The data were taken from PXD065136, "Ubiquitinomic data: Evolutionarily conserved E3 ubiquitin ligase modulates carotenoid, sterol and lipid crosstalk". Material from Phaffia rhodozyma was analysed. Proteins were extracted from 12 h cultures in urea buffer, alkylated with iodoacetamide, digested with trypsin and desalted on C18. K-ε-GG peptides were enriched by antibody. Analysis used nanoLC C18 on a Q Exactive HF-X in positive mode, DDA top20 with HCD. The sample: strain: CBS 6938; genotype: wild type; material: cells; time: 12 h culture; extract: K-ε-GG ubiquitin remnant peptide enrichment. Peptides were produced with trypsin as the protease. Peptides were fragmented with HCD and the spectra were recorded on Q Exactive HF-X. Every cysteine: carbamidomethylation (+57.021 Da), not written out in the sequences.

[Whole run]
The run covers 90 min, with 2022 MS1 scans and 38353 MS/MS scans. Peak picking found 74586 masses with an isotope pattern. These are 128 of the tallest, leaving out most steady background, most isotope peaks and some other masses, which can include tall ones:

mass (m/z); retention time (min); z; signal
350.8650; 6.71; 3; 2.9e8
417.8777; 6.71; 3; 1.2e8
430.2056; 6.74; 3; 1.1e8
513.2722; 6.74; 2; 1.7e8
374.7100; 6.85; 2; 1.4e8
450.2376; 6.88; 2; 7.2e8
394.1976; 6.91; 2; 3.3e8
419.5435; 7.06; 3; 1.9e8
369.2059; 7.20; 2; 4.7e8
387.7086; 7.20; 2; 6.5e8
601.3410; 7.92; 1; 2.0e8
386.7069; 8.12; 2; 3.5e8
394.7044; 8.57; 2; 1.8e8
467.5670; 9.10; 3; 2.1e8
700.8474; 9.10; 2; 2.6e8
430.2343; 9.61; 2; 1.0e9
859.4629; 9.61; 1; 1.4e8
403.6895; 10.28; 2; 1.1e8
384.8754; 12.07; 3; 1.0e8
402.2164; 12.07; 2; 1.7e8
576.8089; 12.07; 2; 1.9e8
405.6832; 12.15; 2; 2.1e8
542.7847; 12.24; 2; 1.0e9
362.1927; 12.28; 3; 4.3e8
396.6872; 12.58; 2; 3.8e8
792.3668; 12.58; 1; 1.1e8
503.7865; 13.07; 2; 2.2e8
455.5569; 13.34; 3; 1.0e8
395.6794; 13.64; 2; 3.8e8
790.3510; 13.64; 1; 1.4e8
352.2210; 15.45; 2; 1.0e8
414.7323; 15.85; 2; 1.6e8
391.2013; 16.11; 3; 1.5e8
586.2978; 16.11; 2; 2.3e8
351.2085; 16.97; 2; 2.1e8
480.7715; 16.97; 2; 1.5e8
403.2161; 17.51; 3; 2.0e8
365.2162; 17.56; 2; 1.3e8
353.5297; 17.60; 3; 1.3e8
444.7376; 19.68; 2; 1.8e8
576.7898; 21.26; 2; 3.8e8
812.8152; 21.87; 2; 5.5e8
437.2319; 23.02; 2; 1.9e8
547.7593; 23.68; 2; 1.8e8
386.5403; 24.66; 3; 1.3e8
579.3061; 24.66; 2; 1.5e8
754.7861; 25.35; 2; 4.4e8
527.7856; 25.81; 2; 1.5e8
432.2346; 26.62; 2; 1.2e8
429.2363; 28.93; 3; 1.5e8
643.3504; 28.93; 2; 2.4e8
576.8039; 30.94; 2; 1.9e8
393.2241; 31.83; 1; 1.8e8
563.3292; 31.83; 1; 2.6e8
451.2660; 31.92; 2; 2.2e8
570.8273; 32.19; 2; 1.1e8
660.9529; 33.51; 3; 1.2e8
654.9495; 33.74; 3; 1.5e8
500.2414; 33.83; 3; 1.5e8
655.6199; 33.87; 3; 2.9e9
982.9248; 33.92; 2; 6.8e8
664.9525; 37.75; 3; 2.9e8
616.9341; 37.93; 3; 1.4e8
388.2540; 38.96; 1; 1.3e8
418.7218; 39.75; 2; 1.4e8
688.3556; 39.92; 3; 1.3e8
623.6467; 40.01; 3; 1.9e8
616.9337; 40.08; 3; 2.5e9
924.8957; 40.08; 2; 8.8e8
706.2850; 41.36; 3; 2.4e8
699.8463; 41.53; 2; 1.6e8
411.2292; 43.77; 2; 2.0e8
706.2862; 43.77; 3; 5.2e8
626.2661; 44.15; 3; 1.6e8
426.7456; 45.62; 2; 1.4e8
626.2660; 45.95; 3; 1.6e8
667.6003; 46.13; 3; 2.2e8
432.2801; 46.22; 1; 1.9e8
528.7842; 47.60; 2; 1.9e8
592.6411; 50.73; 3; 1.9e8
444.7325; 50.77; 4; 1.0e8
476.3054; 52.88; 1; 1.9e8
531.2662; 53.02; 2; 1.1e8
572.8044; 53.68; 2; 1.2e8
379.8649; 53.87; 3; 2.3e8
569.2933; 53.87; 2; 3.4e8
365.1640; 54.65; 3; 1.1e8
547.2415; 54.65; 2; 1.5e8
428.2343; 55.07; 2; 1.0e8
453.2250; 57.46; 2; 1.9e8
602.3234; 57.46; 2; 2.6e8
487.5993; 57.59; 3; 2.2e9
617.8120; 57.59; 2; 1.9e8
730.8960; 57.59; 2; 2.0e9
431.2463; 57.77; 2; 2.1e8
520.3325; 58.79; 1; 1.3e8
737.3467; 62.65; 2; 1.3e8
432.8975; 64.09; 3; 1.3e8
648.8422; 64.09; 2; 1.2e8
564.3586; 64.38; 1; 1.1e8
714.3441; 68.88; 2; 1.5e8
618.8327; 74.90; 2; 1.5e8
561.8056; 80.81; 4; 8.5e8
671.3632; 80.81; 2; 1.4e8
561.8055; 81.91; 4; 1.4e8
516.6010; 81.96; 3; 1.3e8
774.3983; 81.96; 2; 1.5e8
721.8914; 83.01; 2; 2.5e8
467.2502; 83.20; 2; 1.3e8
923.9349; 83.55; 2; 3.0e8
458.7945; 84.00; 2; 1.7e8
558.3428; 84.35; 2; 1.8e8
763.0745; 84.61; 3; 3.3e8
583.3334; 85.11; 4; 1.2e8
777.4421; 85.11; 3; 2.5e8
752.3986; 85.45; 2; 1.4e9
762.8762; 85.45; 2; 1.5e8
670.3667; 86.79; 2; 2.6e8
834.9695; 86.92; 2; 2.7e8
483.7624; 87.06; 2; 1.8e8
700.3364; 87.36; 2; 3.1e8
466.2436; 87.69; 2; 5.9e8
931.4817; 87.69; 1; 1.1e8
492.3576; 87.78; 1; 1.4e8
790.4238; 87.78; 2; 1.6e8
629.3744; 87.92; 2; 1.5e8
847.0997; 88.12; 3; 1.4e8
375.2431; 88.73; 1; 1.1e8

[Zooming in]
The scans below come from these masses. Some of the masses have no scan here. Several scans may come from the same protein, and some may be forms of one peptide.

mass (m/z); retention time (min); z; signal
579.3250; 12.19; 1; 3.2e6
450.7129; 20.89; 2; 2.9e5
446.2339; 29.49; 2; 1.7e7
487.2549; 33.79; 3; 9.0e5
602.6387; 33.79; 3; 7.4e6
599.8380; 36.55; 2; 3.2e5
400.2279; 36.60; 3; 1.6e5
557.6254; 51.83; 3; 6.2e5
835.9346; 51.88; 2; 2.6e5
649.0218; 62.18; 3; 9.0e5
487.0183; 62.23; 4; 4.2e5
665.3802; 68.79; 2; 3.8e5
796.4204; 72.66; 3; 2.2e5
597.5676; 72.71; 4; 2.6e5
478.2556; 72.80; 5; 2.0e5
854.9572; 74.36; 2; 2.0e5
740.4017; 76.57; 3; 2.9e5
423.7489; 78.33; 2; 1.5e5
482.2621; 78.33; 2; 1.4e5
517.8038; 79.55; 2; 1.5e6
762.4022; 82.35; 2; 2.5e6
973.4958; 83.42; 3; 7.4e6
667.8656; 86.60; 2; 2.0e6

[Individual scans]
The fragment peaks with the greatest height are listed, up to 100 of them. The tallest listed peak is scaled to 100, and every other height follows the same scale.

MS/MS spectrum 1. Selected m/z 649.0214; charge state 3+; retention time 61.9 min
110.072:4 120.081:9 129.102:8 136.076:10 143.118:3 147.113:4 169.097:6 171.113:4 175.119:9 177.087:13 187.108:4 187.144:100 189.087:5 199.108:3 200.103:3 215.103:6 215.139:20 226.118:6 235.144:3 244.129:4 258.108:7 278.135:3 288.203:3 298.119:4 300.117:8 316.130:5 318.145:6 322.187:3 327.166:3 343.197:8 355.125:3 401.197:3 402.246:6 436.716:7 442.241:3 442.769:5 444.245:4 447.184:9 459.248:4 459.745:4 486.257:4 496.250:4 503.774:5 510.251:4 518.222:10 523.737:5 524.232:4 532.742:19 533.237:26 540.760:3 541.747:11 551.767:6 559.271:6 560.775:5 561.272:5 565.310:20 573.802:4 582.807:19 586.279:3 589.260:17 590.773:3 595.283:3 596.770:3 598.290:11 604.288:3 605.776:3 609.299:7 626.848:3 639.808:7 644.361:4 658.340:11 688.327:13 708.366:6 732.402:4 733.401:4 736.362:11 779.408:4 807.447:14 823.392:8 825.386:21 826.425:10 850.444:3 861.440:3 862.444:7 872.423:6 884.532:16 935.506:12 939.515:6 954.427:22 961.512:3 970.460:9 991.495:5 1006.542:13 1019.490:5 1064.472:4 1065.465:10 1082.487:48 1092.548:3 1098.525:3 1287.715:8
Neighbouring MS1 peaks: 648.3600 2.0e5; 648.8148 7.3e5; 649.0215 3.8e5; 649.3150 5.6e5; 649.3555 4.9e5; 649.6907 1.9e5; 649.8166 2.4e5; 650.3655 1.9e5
Shortlist: {"VDTDKVPAIAQK(+114.04)YNIR": "99%"}
From: Thioredoxin (A0A0F7SQ20, Phaffia rhodozyma)
Matched peaks: y(1) (175.12), y(2) (288.20), y(3) (402.25), y(4) (565.31), y(5) (807.45), y(6) (935.51), y(7) (1006.54), y(7)++ (503.77), y(10) (1287.72), y(10)++ (644.36), b(2) (215.10), b(5) (559.27), b(6) (658.34), b(8) (826.43), b(9) (939.52), y(6)-NH3++ (459.75), a(2) (187.11), imm(Y) (136.08)

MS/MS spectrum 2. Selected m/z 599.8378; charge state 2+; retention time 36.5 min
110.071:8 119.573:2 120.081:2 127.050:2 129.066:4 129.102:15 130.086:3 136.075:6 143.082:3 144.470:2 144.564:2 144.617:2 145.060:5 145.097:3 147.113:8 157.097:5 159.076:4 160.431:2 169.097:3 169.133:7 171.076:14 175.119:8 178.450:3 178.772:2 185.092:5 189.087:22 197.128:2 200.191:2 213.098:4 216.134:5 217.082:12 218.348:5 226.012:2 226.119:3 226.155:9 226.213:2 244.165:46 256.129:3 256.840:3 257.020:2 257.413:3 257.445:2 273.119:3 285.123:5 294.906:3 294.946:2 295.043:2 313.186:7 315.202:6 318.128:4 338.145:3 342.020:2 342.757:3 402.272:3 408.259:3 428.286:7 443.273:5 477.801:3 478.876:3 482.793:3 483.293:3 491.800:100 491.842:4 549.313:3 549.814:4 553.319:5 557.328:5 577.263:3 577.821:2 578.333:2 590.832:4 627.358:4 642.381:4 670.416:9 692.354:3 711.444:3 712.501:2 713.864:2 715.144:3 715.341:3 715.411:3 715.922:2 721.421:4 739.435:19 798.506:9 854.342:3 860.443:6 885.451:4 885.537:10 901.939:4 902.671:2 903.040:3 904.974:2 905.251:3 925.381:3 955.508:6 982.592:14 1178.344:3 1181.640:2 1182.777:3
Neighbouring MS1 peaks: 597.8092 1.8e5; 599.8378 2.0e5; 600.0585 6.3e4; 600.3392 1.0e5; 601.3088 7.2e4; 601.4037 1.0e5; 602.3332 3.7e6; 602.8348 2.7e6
Shortlist: {"TDPSKLELAPK": "99%"}
From: Thioredoxin (A0A0F7SQ20, Phaffia rhodozyma)
Matched peaks: y(1) (147.11), y(2) (244.17), y(3) (315.20), y(4) (428.29), y(5) (557.33), y(6) (670.42), y(7) (798.51), y(8) (885.54), y(8)++ (443.27), y(9) (982.59), y(9)++ (491.80), y(10)++ (549.31), b(2) (217.08), b(9) (955.51), y(1)-H2O (129.10), y(1)-NH3 (130.09), y(2)-H2O (226.16), y(9)-H2O++ (482.79), b(5)-H2O++ (256.13), a(2) (189.09), precursor-H2O++ (590.83), internal PS-CO (157.10), internal AP (169.10), internal PS (185.09), internal SK (216.13), internal PSK (313.19), y(9)-H2O++ isotope (483.29), y(10)++ isotope (549.81)

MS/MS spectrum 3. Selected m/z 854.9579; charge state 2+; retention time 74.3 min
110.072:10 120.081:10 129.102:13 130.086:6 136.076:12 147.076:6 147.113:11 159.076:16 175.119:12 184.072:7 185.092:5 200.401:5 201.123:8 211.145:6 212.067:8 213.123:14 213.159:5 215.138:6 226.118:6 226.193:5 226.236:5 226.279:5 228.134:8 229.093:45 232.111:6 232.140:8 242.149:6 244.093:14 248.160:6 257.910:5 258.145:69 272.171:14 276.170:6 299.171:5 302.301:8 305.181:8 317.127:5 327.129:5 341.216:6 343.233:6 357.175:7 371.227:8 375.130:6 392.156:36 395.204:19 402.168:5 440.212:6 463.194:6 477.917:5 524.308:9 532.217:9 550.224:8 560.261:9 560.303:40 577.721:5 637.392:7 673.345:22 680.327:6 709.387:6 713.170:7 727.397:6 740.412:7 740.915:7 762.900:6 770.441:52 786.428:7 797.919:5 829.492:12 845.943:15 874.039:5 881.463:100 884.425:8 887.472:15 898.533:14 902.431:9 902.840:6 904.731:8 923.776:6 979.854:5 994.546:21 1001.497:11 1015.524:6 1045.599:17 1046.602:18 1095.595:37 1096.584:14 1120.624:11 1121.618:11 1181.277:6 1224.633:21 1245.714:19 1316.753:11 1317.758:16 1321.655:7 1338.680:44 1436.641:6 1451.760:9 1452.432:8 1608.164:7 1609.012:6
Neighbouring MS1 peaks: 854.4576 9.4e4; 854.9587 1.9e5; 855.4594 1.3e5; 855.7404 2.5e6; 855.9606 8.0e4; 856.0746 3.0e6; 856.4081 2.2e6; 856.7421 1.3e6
Shortlist: {"SAVINETLPFK(+114.04)YGR": "99%"}
From: Tetratricopeptide-like helical (A0A0F7SFB9, Phaffia rhodozyma)
Matched peaks: y(1) (175.12), y(2) (232.14), y(3) (395.20), y(6) (881.46), y(7) (994.55), y(8) (1095.60), y(9) (1224.63), y(10) (1338.68), y(11) (1451.76), b(2) (159.08), b(3) (258.15), b(4) (371.23), y(10)-NH3 (1321.66), a(4) (343.23), precursor-H2O++ (845.94), internal INE (357.18), imm(F) (120.08), imm(Y) (136.08)
Probably co-isolated: NNYASLFKPLPSAGTK/2 at m/z 854.46, with y(1) (147.11), b(2) (229.09), y(2) (248.16), y(3) (305.18), b(3) (392.16), b(4) (463.19), b(5) (550.22), y(6) (560.30), y(8) (770.44), y(9) (898.53), y(10) (1045.60), y(12) (1245.71), y(13) (1316.75)

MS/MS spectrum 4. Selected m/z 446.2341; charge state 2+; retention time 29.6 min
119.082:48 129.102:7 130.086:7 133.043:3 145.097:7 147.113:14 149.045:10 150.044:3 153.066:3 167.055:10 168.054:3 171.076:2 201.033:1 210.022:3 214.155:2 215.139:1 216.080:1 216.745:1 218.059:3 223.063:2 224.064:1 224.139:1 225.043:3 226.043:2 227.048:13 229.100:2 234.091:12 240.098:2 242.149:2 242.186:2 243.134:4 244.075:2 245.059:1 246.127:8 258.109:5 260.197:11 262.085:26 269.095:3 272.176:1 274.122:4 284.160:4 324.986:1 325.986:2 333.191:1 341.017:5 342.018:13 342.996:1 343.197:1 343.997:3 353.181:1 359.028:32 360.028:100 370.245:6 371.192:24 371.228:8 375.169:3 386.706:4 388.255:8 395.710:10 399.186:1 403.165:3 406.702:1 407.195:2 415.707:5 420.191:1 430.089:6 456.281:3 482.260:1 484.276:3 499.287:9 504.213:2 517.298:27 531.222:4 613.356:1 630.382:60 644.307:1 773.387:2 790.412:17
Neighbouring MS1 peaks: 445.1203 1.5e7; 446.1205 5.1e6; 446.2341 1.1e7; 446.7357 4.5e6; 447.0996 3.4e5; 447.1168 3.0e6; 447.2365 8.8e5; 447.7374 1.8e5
Shortlist: {"NM(+15.99)LDAAIK": "60%", "something unlisted": "40%"}
From: Uncharacterized protein (A0A0F7SQM3, Phaffia rhodozyma), if the peptide is right
Matched peaks: y(1) (147.11), y(2) (260.20), y(5) (517.30), y(6) (630.38), b(2) (262.09), b(3) (375.17), y(1)-H2O (129.10), y(1)-NH3 (130.09), y(2)-H2O (242.19), y(5)-H2O (499.29), y(6)-NH3 (613.36), b(2)-H2O (244.08), b(2)-NH3 (245.06), a(2) (234.09), internal DAA (258.11), internal LDAA (371.19)

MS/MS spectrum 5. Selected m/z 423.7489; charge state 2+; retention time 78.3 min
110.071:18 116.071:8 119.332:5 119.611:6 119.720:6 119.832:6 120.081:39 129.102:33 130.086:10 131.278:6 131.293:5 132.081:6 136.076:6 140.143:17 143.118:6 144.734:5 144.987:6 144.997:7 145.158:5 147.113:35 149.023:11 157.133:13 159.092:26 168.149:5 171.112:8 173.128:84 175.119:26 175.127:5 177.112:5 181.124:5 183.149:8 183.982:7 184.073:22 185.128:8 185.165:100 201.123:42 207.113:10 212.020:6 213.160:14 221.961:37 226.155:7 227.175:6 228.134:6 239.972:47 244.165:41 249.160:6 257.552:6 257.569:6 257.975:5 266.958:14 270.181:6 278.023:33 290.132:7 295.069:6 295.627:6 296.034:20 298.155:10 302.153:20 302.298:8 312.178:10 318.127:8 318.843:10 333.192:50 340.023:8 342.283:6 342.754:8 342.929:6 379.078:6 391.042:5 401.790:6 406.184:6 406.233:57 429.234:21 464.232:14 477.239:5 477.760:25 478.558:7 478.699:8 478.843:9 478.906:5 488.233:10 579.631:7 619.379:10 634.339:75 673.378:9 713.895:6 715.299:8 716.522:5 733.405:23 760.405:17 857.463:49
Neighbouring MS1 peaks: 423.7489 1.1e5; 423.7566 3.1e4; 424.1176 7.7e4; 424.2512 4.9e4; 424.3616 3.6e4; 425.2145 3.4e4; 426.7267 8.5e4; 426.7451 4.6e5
Shortlist: {"IVGLMWK": "98%"}
From: HMG-box transcription factor (A0A0F7SR21, Phaffia rhodozyma)
Matched peaks: y(1) (147.11), y(2) (333.19), y(3) (464.23), y(5) (634.34), y(6) (733.41), b(2) (213.16), b(3) (270.18), y(1)-H2O (129.10), y(1)-NH3 (130.09), a(2) (185.17), internal GLM (302.15), internal GLMW (488.23), imm(W) (159.09)

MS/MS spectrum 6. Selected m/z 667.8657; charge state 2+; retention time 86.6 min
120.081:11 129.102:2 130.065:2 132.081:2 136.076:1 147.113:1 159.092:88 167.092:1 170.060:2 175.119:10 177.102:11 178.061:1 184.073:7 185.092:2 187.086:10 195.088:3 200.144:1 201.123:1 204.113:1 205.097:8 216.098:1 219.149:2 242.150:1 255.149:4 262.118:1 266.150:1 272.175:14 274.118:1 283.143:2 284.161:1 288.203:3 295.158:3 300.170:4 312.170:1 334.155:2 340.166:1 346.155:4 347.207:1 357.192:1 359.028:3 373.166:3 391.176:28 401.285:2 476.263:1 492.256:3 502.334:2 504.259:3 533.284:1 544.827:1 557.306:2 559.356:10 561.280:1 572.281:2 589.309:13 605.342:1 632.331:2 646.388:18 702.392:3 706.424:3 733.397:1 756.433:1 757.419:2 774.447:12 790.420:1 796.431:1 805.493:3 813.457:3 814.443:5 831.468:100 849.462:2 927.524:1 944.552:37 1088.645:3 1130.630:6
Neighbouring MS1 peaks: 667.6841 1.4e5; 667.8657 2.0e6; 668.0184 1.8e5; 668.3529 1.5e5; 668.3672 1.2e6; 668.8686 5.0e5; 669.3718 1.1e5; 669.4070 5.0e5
Shortlist: {"GFWLGQSGTLLR": "99%"}
From: Mitochondrial carnitine-acylcarnitine carrier protein (A0A0F7SNE4, Phaffia rhodozyma)
Matched peaks: y(1) (175.12), y(2) (288.20), y(3) (401.29), y(4) (502.33), y(5) (559.36), y(6) (646.39), y(7) (774.45), y(8) (831.47), y(9) (944.55), y(10) (1130.63), b(2) (205.10), b(3) (391.18), b(4) (504.26), b(5) (561.28), y(7)-H2O (756.43), y(7)-NH3 (757.42), y(8)-H2O (813.46), y(8)-NH3 (814.44), y(9)-NH3 (927.52), y(10)-NH3++ (557.31), b(2)-H2O (187.09), b(3)-H2O (373.17), a(2) (177.10), a(4) (476.26), a(5) (533.28), internal QS (216.10), internal WL-CO (272.18), internal WL (300.17), internal FW (334.16), internal WLG (357.19), imm(F) (120.08), imm(W) (159.09)

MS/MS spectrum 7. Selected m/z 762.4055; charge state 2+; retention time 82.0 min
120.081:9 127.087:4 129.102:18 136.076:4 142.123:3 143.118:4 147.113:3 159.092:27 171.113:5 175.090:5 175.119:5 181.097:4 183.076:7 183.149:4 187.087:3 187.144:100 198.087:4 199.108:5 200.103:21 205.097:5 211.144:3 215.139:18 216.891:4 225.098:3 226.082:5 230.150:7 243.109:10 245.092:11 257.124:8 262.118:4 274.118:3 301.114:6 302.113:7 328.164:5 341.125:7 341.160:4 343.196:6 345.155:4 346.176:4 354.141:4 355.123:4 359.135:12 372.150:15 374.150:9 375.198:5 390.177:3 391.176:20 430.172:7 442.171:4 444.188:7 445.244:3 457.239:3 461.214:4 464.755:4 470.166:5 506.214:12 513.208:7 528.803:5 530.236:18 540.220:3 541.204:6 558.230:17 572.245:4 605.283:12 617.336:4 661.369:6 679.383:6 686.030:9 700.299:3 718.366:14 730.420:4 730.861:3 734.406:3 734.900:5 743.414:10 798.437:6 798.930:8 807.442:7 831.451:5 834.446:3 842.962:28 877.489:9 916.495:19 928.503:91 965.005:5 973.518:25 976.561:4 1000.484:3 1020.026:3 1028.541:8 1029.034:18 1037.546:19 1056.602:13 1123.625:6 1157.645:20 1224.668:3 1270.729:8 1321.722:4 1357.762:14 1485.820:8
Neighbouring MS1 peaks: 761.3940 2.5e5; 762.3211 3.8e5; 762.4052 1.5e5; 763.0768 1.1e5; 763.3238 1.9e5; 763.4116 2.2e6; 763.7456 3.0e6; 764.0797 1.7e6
Shortlist: {"AMPTFVFLK(+114.04)GGNK": "90%"}
From: Thioredoxin (A0A0F7SQ20, Phaffia rhodozyma)
Matched peaks: y(1) (147.11), y(4) (375.20), y(5) (617.34), y(6) (730.42), y(7) (877.49), y(8) (976.56), y(9) (1123.63), y(10) (1224.67), y(11) (1321.72), y(11)++ (661.37), y(1)-H2O (129.10), y(12)-NH3++ (718.37), a(2) (175.09), imm(F) (120.08)

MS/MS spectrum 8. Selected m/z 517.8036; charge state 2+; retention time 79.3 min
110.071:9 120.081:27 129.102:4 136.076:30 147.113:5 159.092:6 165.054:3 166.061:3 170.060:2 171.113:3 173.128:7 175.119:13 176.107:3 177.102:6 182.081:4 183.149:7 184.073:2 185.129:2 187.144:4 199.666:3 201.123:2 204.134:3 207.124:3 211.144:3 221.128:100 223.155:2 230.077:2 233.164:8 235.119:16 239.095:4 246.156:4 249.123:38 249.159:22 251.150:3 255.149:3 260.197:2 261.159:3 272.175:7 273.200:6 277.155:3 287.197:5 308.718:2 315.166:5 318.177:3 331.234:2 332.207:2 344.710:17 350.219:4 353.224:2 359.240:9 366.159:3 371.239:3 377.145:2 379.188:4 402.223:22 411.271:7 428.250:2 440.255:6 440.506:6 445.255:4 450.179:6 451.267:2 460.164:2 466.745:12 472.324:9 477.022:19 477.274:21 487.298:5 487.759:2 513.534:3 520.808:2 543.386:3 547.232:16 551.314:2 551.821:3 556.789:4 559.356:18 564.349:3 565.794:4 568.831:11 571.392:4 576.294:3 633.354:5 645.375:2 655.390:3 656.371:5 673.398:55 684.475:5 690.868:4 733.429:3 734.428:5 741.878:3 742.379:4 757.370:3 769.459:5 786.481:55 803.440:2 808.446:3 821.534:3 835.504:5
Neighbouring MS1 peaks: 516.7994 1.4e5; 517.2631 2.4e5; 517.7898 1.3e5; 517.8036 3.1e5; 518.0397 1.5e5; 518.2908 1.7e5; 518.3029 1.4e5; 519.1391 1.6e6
Shortlist: {"TFINSIIAR": "99%"}
From: HMG-box transcription factor (A0A0F7SR21, Phaffia rhodozyma)
Matched peaks: y(1) (175.12), y(2) (246.16), y(3) (359.24), y(4) (472.32), y(5) (559.36), y(6) (673.40), y(7) (786.48), b(2) (249.12), y(6)-H2O (655.39), y(6)-NH3 (656.37), y(7)-NH3 (769.46), a(2) (221.13), internal SI-CO (173.13), internal IA (185.13), internal SI (201.12), internal FI-CO (233.16), internal FI (261.16), internal INS (315.17), internal INSI (428.25), imm(F) (120.08)

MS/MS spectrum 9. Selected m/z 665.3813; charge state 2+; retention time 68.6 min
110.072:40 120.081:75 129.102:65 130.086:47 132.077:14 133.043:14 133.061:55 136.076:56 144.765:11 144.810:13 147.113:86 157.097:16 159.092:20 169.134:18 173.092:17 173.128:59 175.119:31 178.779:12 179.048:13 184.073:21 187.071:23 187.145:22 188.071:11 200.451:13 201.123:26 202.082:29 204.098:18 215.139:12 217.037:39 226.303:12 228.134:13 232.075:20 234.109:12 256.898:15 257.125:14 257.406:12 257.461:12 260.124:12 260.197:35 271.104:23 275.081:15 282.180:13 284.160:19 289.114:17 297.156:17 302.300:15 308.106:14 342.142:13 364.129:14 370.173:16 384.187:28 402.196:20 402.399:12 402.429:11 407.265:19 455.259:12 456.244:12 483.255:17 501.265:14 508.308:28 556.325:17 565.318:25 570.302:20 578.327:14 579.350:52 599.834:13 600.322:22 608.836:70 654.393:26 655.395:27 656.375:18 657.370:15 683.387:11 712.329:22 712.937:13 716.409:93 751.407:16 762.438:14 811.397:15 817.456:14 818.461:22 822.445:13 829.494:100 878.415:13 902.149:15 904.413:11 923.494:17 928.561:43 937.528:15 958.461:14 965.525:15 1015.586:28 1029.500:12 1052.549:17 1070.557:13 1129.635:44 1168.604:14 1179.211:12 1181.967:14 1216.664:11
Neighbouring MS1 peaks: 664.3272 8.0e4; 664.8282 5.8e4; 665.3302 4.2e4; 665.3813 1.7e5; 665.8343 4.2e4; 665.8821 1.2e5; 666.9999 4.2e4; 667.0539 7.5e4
Shortlist: {"LSNSVLHATFLK": "99%"}
From: Thioredoxin (A0A0F7SQ20, Phaffia rhodozyma)
Matched peaks: y(1) (147.11), y(2) (260.20), y(3) (407.27), y(4) (508.31), y(5) (579.35), y(6) (716.41), y(7) (829.49), y(8) (928.56), y(9) (1015.59), y(10) (1129.64), y(10)++ (565.32), y(11) (1216.66), y(11)++ (608.84), b(2) (201.12), b(4) (402.20), b(5) (501.27), b(7) (751.41), b(8) (822.45), b(9) (923.49), b(10) (1070.56), y(1)-H2O (129.10), y(1)-NH3 (130.09), y(11)-H2O++ (599.83), y(11)-NH3++ (600.32), b(3)-H2O (297.16), b(4)-H2O (384.19), b(5)-H2O (483.26), b(10)-H2O (1052.55), a(2) (173.13), precursor-H2O++ (656.38), internal AT (173.09), internal SN-H2O (184.07), internal SN (202.08), internal SNS-H2O (271.10), internal SNS (289.11), imm(H) (110.07), imm(F) (120.08)

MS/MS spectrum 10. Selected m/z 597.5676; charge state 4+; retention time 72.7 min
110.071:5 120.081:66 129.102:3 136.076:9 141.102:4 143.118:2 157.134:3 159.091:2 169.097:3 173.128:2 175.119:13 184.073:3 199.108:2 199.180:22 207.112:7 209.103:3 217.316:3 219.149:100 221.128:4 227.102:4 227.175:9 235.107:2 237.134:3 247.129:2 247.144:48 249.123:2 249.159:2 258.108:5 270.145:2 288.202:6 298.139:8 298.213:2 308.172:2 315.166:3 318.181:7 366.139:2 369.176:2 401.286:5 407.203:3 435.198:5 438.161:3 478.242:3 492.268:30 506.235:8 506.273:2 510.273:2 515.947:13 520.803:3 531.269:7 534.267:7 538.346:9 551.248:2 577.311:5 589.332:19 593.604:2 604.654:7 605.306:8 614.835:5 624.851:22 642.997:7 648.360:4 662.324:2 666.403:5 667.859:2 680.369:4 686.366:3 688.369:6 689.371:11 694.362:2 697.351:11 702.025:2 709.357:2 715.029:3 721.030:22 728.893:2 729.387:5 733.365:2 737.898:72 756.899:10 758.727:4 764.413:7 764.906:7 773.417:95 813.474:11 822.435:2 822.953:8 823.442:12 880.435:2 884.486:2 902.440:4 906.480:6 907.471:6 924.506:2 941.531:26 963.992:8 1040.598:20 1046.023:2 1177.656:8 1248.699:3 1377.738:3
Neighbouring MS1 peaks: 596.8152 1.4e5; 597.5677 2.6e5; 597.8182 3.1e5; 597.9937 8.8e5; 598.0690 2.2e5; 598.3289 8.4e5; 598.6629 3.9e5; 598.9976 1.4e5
Shortlist: {"LLAYDGK(+114.04)HFSTRPLQELER": "99%"}
From: Tetratricopeptide-like helical (A0A0F7SFB9, Phaffia rhodozyma)
Matched peaks: y(1) (175.12), y(7) (884.49), y(10)++ (614.84), y(11)++ (688.37), y(12)++ (756.90), y(14)++ (906.48), y(14)+++ (604.65), y(15)++ (963.99), y(15)+++ (643.00), y(16)+++ (697.35), y(17)+++ (721.03), y(18)+++ (758.73), b(2) (227.18), b(3) (298.21), a(2) (199.18), imm(H) (110.07), imm(F) (120.08), imm(Y) (136.08)

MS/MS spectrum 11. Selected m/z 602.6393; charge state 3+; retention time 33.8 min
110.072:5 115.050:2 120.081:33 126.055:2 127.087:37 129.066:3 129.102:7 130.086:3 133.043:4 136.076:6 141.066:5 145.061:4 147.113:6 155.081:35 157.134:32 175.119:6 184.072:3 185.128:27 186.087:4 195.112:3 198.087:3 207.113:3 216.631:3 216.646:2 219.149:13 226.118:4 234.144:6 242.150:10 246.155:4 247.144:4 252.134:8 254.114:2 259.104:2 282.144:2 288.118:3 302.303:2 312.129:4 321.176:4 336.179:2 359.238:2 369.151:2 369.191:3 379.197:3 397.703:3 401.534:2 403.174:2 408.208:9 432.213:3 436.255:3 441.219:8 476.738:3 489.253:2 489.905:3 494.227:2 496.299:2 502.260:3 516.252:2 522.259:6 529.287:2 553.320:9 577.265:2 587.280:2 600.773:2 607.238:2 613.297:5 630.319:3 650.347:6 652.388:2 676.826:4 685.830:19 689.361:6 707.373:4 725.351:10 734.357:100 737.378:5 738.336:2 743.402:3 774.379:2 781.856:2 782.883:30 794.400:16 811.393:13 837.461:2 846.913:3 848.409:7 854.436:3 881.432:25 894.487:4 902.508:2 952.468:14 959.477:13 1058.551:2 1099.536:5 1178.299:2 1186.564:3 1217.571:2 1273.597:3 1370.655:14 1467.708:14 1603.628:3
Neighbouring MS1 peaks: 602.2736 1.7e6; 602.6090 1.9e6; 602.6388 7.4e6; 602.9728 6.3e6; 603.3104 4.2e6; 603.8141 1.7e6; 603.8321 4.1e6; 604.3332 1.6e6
Shortlist: {"LAGPPPSSFASGSK(+114.04)SSSK": "99%"}
From: Thioredoxin (A0A0F7SQ20, Phaffia rhodozyma)
Matched peaks: y(1) (147.11), y(2) (234.14), y(3) (321.18), y(4) (408.21), y(5) (650.35), y(6) (737.38), y(6)++ (369.19), y(7) (794.40), y(7)++ (397.70), y(8) (881.43), y(8)++ (441.22), y(9) (952.47), y(9)++ (476.74), y(10) (1099.54), y(11) (1186.56), y(12) (1273.60), y(13) (1370.66), y(13)++ (685.83), y(14) (1467.71), y(14)++ (734.36), y(15)++ (782.88), y(15)+++ (522.26), y(16)++ (811.39), y(17)++ (846.91), b(2) (185.13), b(3) (242.15), b(5) (436.26), b(8) (707.37), b(9) (854.44), y(1)-H2O (129.10), y(1)-NH3 (130.09), y(8)-H2O++ (432.21), y(13)-H2O++ (676.83), y(14)-H2O++ (725.35), b(8)-H2O (689.36), a(2) (157.13), internal GP-CO (127.09), internal AG (129.07), internal SG (145.06), internal GP (155.08), internal PP (195.11), internal AGP (226.12), internal GPP (252.13), internal PPS (282.14), internal PPPS (379.20), internal PSSFAS (577.27), internal PPSSFA (587.28), internal PPPSSF (613.30), imm(F) (120.08)
Probably co-isolated: FVSEIQGSNPK/2 at m/z 603.31, with b(2) (247.14), y(5) (502.26), y(6) (630.32), y(7) (743.40), b(8) (848.41), y(9) (959.48), y(10) (1058.55)

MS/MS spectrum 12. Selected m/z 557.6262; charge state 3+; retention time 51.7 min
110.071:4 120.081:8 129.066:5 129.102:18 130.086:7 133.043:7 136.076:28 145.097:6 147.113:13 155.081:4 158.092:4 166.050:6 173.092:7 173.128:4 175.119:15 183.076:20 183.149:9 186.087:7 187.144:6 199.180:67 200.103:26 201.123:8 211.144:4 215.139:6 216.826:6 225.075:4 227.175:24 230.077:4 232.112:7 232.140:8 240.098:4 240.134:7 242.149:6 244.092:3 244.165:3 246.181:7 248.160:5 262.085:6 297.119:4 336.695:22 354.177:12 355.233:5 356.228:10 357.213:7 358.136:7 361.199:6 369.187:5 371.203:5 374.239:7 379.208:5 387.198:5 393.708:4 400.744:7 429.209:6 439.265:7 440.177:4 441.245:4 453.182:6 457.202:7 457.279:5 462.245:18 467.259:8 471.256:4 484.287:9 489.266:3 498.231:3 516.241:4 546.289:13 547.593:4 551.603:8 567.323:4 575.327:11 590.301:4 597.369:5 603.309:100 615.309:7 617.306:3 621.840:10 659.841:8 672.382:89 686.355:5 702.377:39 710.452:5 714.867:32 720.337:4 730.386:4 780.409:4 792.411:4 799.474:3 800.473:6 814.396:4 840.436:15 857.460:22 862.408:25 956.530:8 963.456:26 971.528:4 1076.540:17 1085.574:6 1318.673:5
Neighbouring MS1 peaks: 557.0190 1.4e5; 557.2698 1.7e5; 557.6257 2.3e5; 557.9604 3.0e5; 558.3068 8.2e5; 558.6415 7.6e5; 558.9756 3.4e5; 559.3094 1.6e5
Shortlist: {"AQGSK(+114.04)EVGQPLTWR": "99%"}
From: Tetratricopeptide-like helical (A0A0F7SFB9, Phaffia rhodozyma)
Matched peaks: y(1) (175.12), y(2) (361.20), y(3) (462.25), y(4) (575.33), y(5) (672.38), y(5)++ (336.70), y(7) (857.46), y(8) (956.53), y(9) (1085.57), b(2) (200.10), b(7) (814.40), y(1)-NH3 (158.09), y(7)-NH3 (840.44), b(2)-NH3 (183.08), b(3)-NH3 (240.10), internal GSK(+114.04)-H2O (369.19), internal GSK(+114.04) (387.20), internal K(+114.04)EV (471.26), internal GSK(+114.04)E (516.24)

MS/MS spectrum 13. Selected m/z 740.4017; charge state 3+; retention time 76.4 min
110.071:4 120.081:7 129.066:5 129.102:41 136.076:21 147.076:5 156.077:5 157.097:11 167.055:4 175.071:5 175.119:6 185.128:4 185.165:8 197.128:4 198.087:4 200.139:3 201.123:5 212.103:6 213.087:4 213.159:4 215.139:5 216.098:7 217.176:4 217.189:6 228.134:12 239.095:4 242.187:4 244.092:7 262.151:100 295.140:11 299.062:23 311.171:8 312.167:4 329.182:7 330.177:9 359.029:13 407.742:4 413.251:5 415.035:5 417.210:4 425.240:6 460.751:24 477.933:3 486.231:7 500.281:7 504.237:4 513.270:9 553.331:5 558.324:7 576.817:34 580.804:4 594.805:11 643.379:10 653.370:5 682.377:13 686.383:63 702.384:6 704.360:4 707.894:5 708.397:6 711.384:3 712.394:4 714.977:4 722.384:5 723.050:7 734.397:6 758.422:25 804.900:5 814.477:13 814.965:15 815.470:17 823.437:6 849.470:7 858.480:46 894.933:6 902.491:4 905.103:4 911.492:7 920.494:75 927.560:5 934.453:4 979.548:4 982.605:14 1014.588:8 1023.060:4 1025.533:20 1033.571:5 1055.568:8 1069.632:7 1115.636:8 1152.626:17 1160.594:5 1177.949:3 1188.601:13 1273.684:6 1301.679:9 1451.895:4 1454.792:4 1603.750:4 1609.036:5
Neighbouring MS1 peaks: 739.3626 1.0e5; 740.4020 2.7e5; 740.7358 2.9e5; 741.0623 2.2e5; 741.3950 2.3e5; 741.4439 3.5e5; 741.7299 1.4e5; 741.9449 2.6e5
Shortlist: {"SSSK(+114.04)SLTEGLTSLKPVIDSR": "99%"}
From: Thioredoxin (A0A0F7SQ20, Phaffia rhodozyma)
Matched peaks: y(1) (175.12), y(2) (262.15), y(6) (686.38), y(7) (814.48), y(7)++ (407.74), y(8) (927.56), y(9) (1014.59), y(10) (1115.64), y(10)++ (558.32), y(12)++ (643.38), y(13)++ (707.89), y(14)++ (758.42), y(15)++ (814.97), y(16)++ (858.48), y(17)++ (979.55), y(17)+++ (653.37), y(18)+++ (682.38), b(2) (175.07), b(4) (504.24), b(6) (704.36), b(8) (934.45), y(16)-H2O++ (849.47), b(3)-H2O (244.09), b(4)-H2O (486.23), a(2) (147.08), precursor-H2O+++ (734.40), internal SSK(+114.04) (417.21), internal PVID (425.24), y(13)++ isotope (708.40), y(15)++ isotope (815.47)

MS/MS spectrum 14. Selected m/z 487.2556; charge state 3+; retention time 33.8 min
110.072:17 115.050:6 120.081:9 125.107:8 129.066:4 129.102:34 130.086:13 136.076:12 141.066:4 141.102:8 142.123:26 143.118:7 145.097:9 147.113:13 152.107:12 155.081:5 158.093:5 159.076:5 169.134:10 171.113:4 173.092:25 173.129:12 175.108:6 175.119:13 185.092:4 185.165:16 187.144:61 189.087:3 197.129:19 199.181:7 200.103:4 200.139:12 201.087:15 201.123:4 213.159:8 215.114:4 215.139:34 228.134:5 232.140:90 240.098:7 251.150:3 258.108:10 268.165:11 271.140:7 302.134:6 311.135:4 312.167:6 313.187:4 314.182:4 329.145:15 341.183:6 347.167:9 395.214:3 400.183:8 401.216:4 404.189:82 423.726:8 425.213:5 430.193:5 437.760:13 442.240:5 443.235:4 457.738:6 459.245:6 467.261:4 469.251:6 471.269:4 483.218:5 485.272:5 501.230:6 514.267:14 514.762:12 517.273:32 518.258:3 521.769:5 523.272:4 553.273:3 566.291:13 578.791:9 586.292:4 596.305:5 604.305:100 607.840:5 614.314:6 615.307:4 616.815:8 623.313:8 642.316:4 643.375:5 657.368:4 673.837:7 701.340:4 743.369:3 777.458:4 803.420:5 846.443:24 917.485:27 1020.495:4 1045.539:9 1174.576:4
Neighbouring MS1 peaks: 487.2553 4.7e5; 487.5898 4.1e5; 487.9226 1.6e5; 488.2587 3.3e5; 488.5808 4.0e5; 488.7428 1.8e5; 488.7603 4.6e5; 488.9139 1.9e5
Shortlist: {"LTAEQAK(+114.04)SIGDGR": "99%"}
From: Tetratricopeptide-like helical (A0A0F7SFB9, Phaffia rhodozyma)
Matched peaks: y(1) (175.12), y(2) (232.14), y(3) (347.17), y(4) (404.19), y(5) (517.27), y(6) (604.31), y(7) (846.44), y(7)++ (423.73), y(8) (917.49), y(8)++ (459.25), y(9) (1045.54), y(9)++ (523.27), y(10) (1174.58), y(11)++ (623.31), y(12)++ (673.84), b(2) (215.14), b(6) (614.31), y(1)-NH3 (158.09), y(2)-NH3 (215.11), y(6)-H2O (586.29), y(9)-H2O++ (514.27), y(9)-NH3++ (514.76), y(10)-H2O++ (578.79), b(2)-H2O (197.13), b(3)-H2O (268.17), b(6)-H2O (596.31), a(2) (187.14), internal IG-CO (143.12), internal TA-CO (145.10), internal TA-H2O (155.08), internal IG (171.11), internal TA (173.09), internal SI-CO (173.13), internal QA (200.10), internal AE (201.09), internal SI (201.12), internal EQ-H2O (240.10), internal EQ (258.11), internal TAE (302.13), internal AEQ-H2O (311.14), internal AK(+114.04) (314.18), internal AEQ (329.15), internal AEQA (400.18), internal AK(+114.04)S (401.22), internal TAEQ (430.19), internal QAK(+114.04) (442.24)

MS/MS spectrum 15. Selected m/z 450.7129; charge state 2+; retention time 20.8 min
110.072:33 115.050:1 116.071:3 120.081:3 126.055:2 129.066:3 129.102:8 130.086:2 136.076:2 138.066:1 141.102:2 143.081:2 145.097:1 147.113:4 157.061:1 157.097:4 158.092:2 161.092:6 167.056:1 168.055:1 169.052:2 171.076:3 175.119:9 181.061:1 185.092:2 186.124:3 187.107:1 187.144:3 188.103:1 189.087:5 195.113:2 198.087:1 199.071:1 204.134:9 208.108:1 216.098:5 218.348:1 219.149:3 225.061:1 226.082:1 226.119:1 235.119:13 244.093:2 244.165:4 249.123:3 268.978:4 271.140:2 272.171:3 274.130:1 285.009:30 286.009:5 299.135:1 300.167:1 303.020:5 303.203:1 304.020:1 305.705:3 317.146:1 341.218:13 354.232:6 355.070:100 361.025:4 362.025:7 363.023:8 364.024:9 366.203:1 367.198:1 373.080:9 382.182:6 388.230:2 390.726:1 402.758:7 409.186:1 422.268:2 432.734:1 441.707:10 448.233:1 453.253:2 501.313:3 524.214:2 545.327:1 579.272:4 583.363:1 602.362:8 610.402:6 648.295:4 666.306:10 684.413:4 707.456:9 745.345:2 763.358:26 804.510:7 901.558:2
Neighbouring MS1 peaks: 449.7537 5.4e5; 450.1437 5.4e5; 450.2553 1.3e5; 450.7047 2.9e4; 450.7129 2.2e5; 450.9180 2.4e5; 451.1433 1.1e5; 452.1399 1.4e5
Shortlist: {"HPSMCLR": "99%"}
From: DNA mismatch repair protein (A0A0F7SQQ4, Phaffia rhodozyma)
Matched peaks: y(1) (175.12), y(3) (448.23), y(4) (579.27), y(5) (666.31), y(6) (763.36), y(6)++ (382.18), b(2) (235.12), y(1)-NH3 (158.09), y(5)-H2O (648.30), y(6)-H2O (745.35), precursor-H2O++ (441.71), imm(H) (110.07)

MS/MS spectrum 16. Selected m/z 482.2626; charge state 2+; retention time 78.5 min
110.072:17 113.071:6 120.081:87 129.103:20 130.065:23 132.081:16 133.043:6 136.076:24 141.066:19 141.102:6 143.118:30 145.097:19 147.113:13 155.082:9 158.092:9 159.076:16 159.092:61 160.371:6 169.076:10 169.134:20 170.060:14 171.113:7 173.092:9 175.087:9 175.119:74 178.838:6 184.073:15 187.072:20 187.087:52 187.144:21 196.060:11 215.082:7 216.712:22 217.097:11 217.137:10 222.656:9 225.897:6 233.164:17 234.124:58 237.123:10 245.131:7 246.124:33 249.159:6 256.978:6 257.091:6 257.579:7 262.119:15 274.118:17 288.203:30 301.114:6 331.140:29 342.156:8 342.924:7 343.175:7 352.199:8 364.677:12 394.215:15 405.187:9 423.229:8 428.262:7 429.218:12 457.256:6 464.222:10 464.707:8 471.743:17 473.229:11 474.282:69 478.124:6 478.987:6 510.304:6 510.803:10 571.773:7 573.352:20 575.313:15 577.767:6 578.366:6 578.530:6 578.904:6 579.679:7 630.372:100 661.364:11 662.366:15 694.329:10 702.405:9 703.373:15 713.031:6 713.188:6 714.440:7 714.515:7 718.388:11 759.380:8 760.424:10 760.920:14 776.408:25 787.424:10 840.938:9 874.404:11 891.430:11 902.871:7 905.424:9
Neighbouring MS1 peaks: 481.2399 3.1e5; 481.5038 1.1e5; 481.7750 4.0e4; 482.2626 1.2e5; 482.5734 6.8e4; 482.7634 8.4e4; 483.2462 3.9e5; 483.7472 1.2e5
Shortlist: no confident match

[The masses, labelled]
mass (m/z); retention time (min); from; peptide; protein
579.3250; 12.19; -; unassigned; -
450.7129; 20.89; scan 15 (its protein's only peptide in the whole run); HPSMCLR; DNA mismatch repair protein (A0A0F7SQQ4) (rests on one peptide)
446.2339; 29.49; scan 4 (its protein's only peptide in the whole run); NM(+15.99)LDAAIK (uncertain); Uncharacterized protein (A0A0F7SQM3), if the peptide is right (rests on one peptide)
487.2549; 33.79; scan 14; LTAEQAK(+114.04)SIGDGR; Tetratricopeptide-like helical (A0A0F7SFB9)
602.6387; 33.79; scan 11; LAGPPPSSFASGSK(+114.04)SSSK; Thioredoxin (A0A0F7SQ20)
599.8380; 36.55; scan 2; TDPSKLELAPK; Thioredoxin (A0A0F7SQ20)
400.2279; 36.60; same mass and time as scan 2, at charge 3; TDPSKLELAPK; Thioredoxin (A0A0F7SQ20)
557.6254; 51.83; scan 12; AQGSK(+114.04)EVGQPLTWR; Tetratricopeptide-like helical (A0A0F7SFB9)
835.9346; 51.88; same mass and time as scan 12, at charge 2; AQGSK(+114.04)EVGQPLTWR; Tetratricopeptide-like helical (A0A0F7SFB9)
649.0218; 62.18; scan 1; VDTDKVPAIAQK(+114.04)YNIR; Thioredoxin (A0A0F7SQ20)
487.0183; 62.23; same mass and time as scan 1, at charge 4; VDTDKVPAIAQK(+114.04)YNIR; Thioredoxin (A0A0F7SQ20)
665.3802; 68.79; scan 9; LSNSVLHATFLK; Thioredoxin (A0A0F7SQ20)
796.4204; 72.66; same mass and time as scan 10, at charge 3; LLAYDGK(+114.04)HFSTRPLQELER; Tetratricopeptide-like helical (A0A0F7SFB9)
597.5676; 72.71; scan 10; LLAYDGK(+114.04)HFSTRPLQELER; Tetratricopeptide-like helical (A0A0F7SFB9)
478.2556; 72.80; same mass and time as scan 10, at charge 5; LLAYDGK(+114.04)HFSTRPLQELER; Tetratricopeptide-like helical (A0A0F7SFB9)
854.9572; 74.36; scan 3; SAVINETLPFK(+114.04)YGR; Tetratricopeptide-like helical (A0A0F7SFB9)
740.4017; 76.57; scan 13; SSSK(+114.04)SLTEGLTSLKPVIDSR; Thioredoxin (A0A0F7SQ20)
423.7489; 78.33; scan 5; IVGLMWK; HMG-box transcription factor (A0A0F7SR21)
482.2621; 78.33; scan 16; unassigned; -
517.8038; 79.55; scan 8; TFINSIIAR; HMG-box transcription factor (A0A0F7SR21)
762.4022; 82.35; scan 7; AMPTFVFLK(+114.04)GGNK; Thioredoxin (A0A0F7SQ20)
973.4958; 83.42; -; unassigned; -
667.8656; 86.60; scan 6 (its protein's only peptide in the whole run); GFWLGQSGTLLR; Mitochondrial carnitine-acylcarnitine carrier protein (A0A0F7SNE4) (rests on one peptide)

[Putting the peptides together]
- Scans 1, 2, 7, 9, 11 and 13: 6 peptides of Thioredoxin (A0A0F7SQ20, Phaffia rhodozyma). These scans cover residues 87-127, 146-179 and 233-243 of its 336 residues.
- Scans 3, 10, 12 and 14: 4 peptides of Tetratricopeptide-like helical (A0A0F7SFB9, Phaffia rhodozyma). These scans cover residues 73-105, 247-259 and 555-568 of its 844 residues.
- Scans 5 and 8: 2 peptides of HMG-box transcription factor (A0A0F7SR21, Phaffia rhodozyma). These scans cover residues 270-276 and 698-706 of its 980 residues.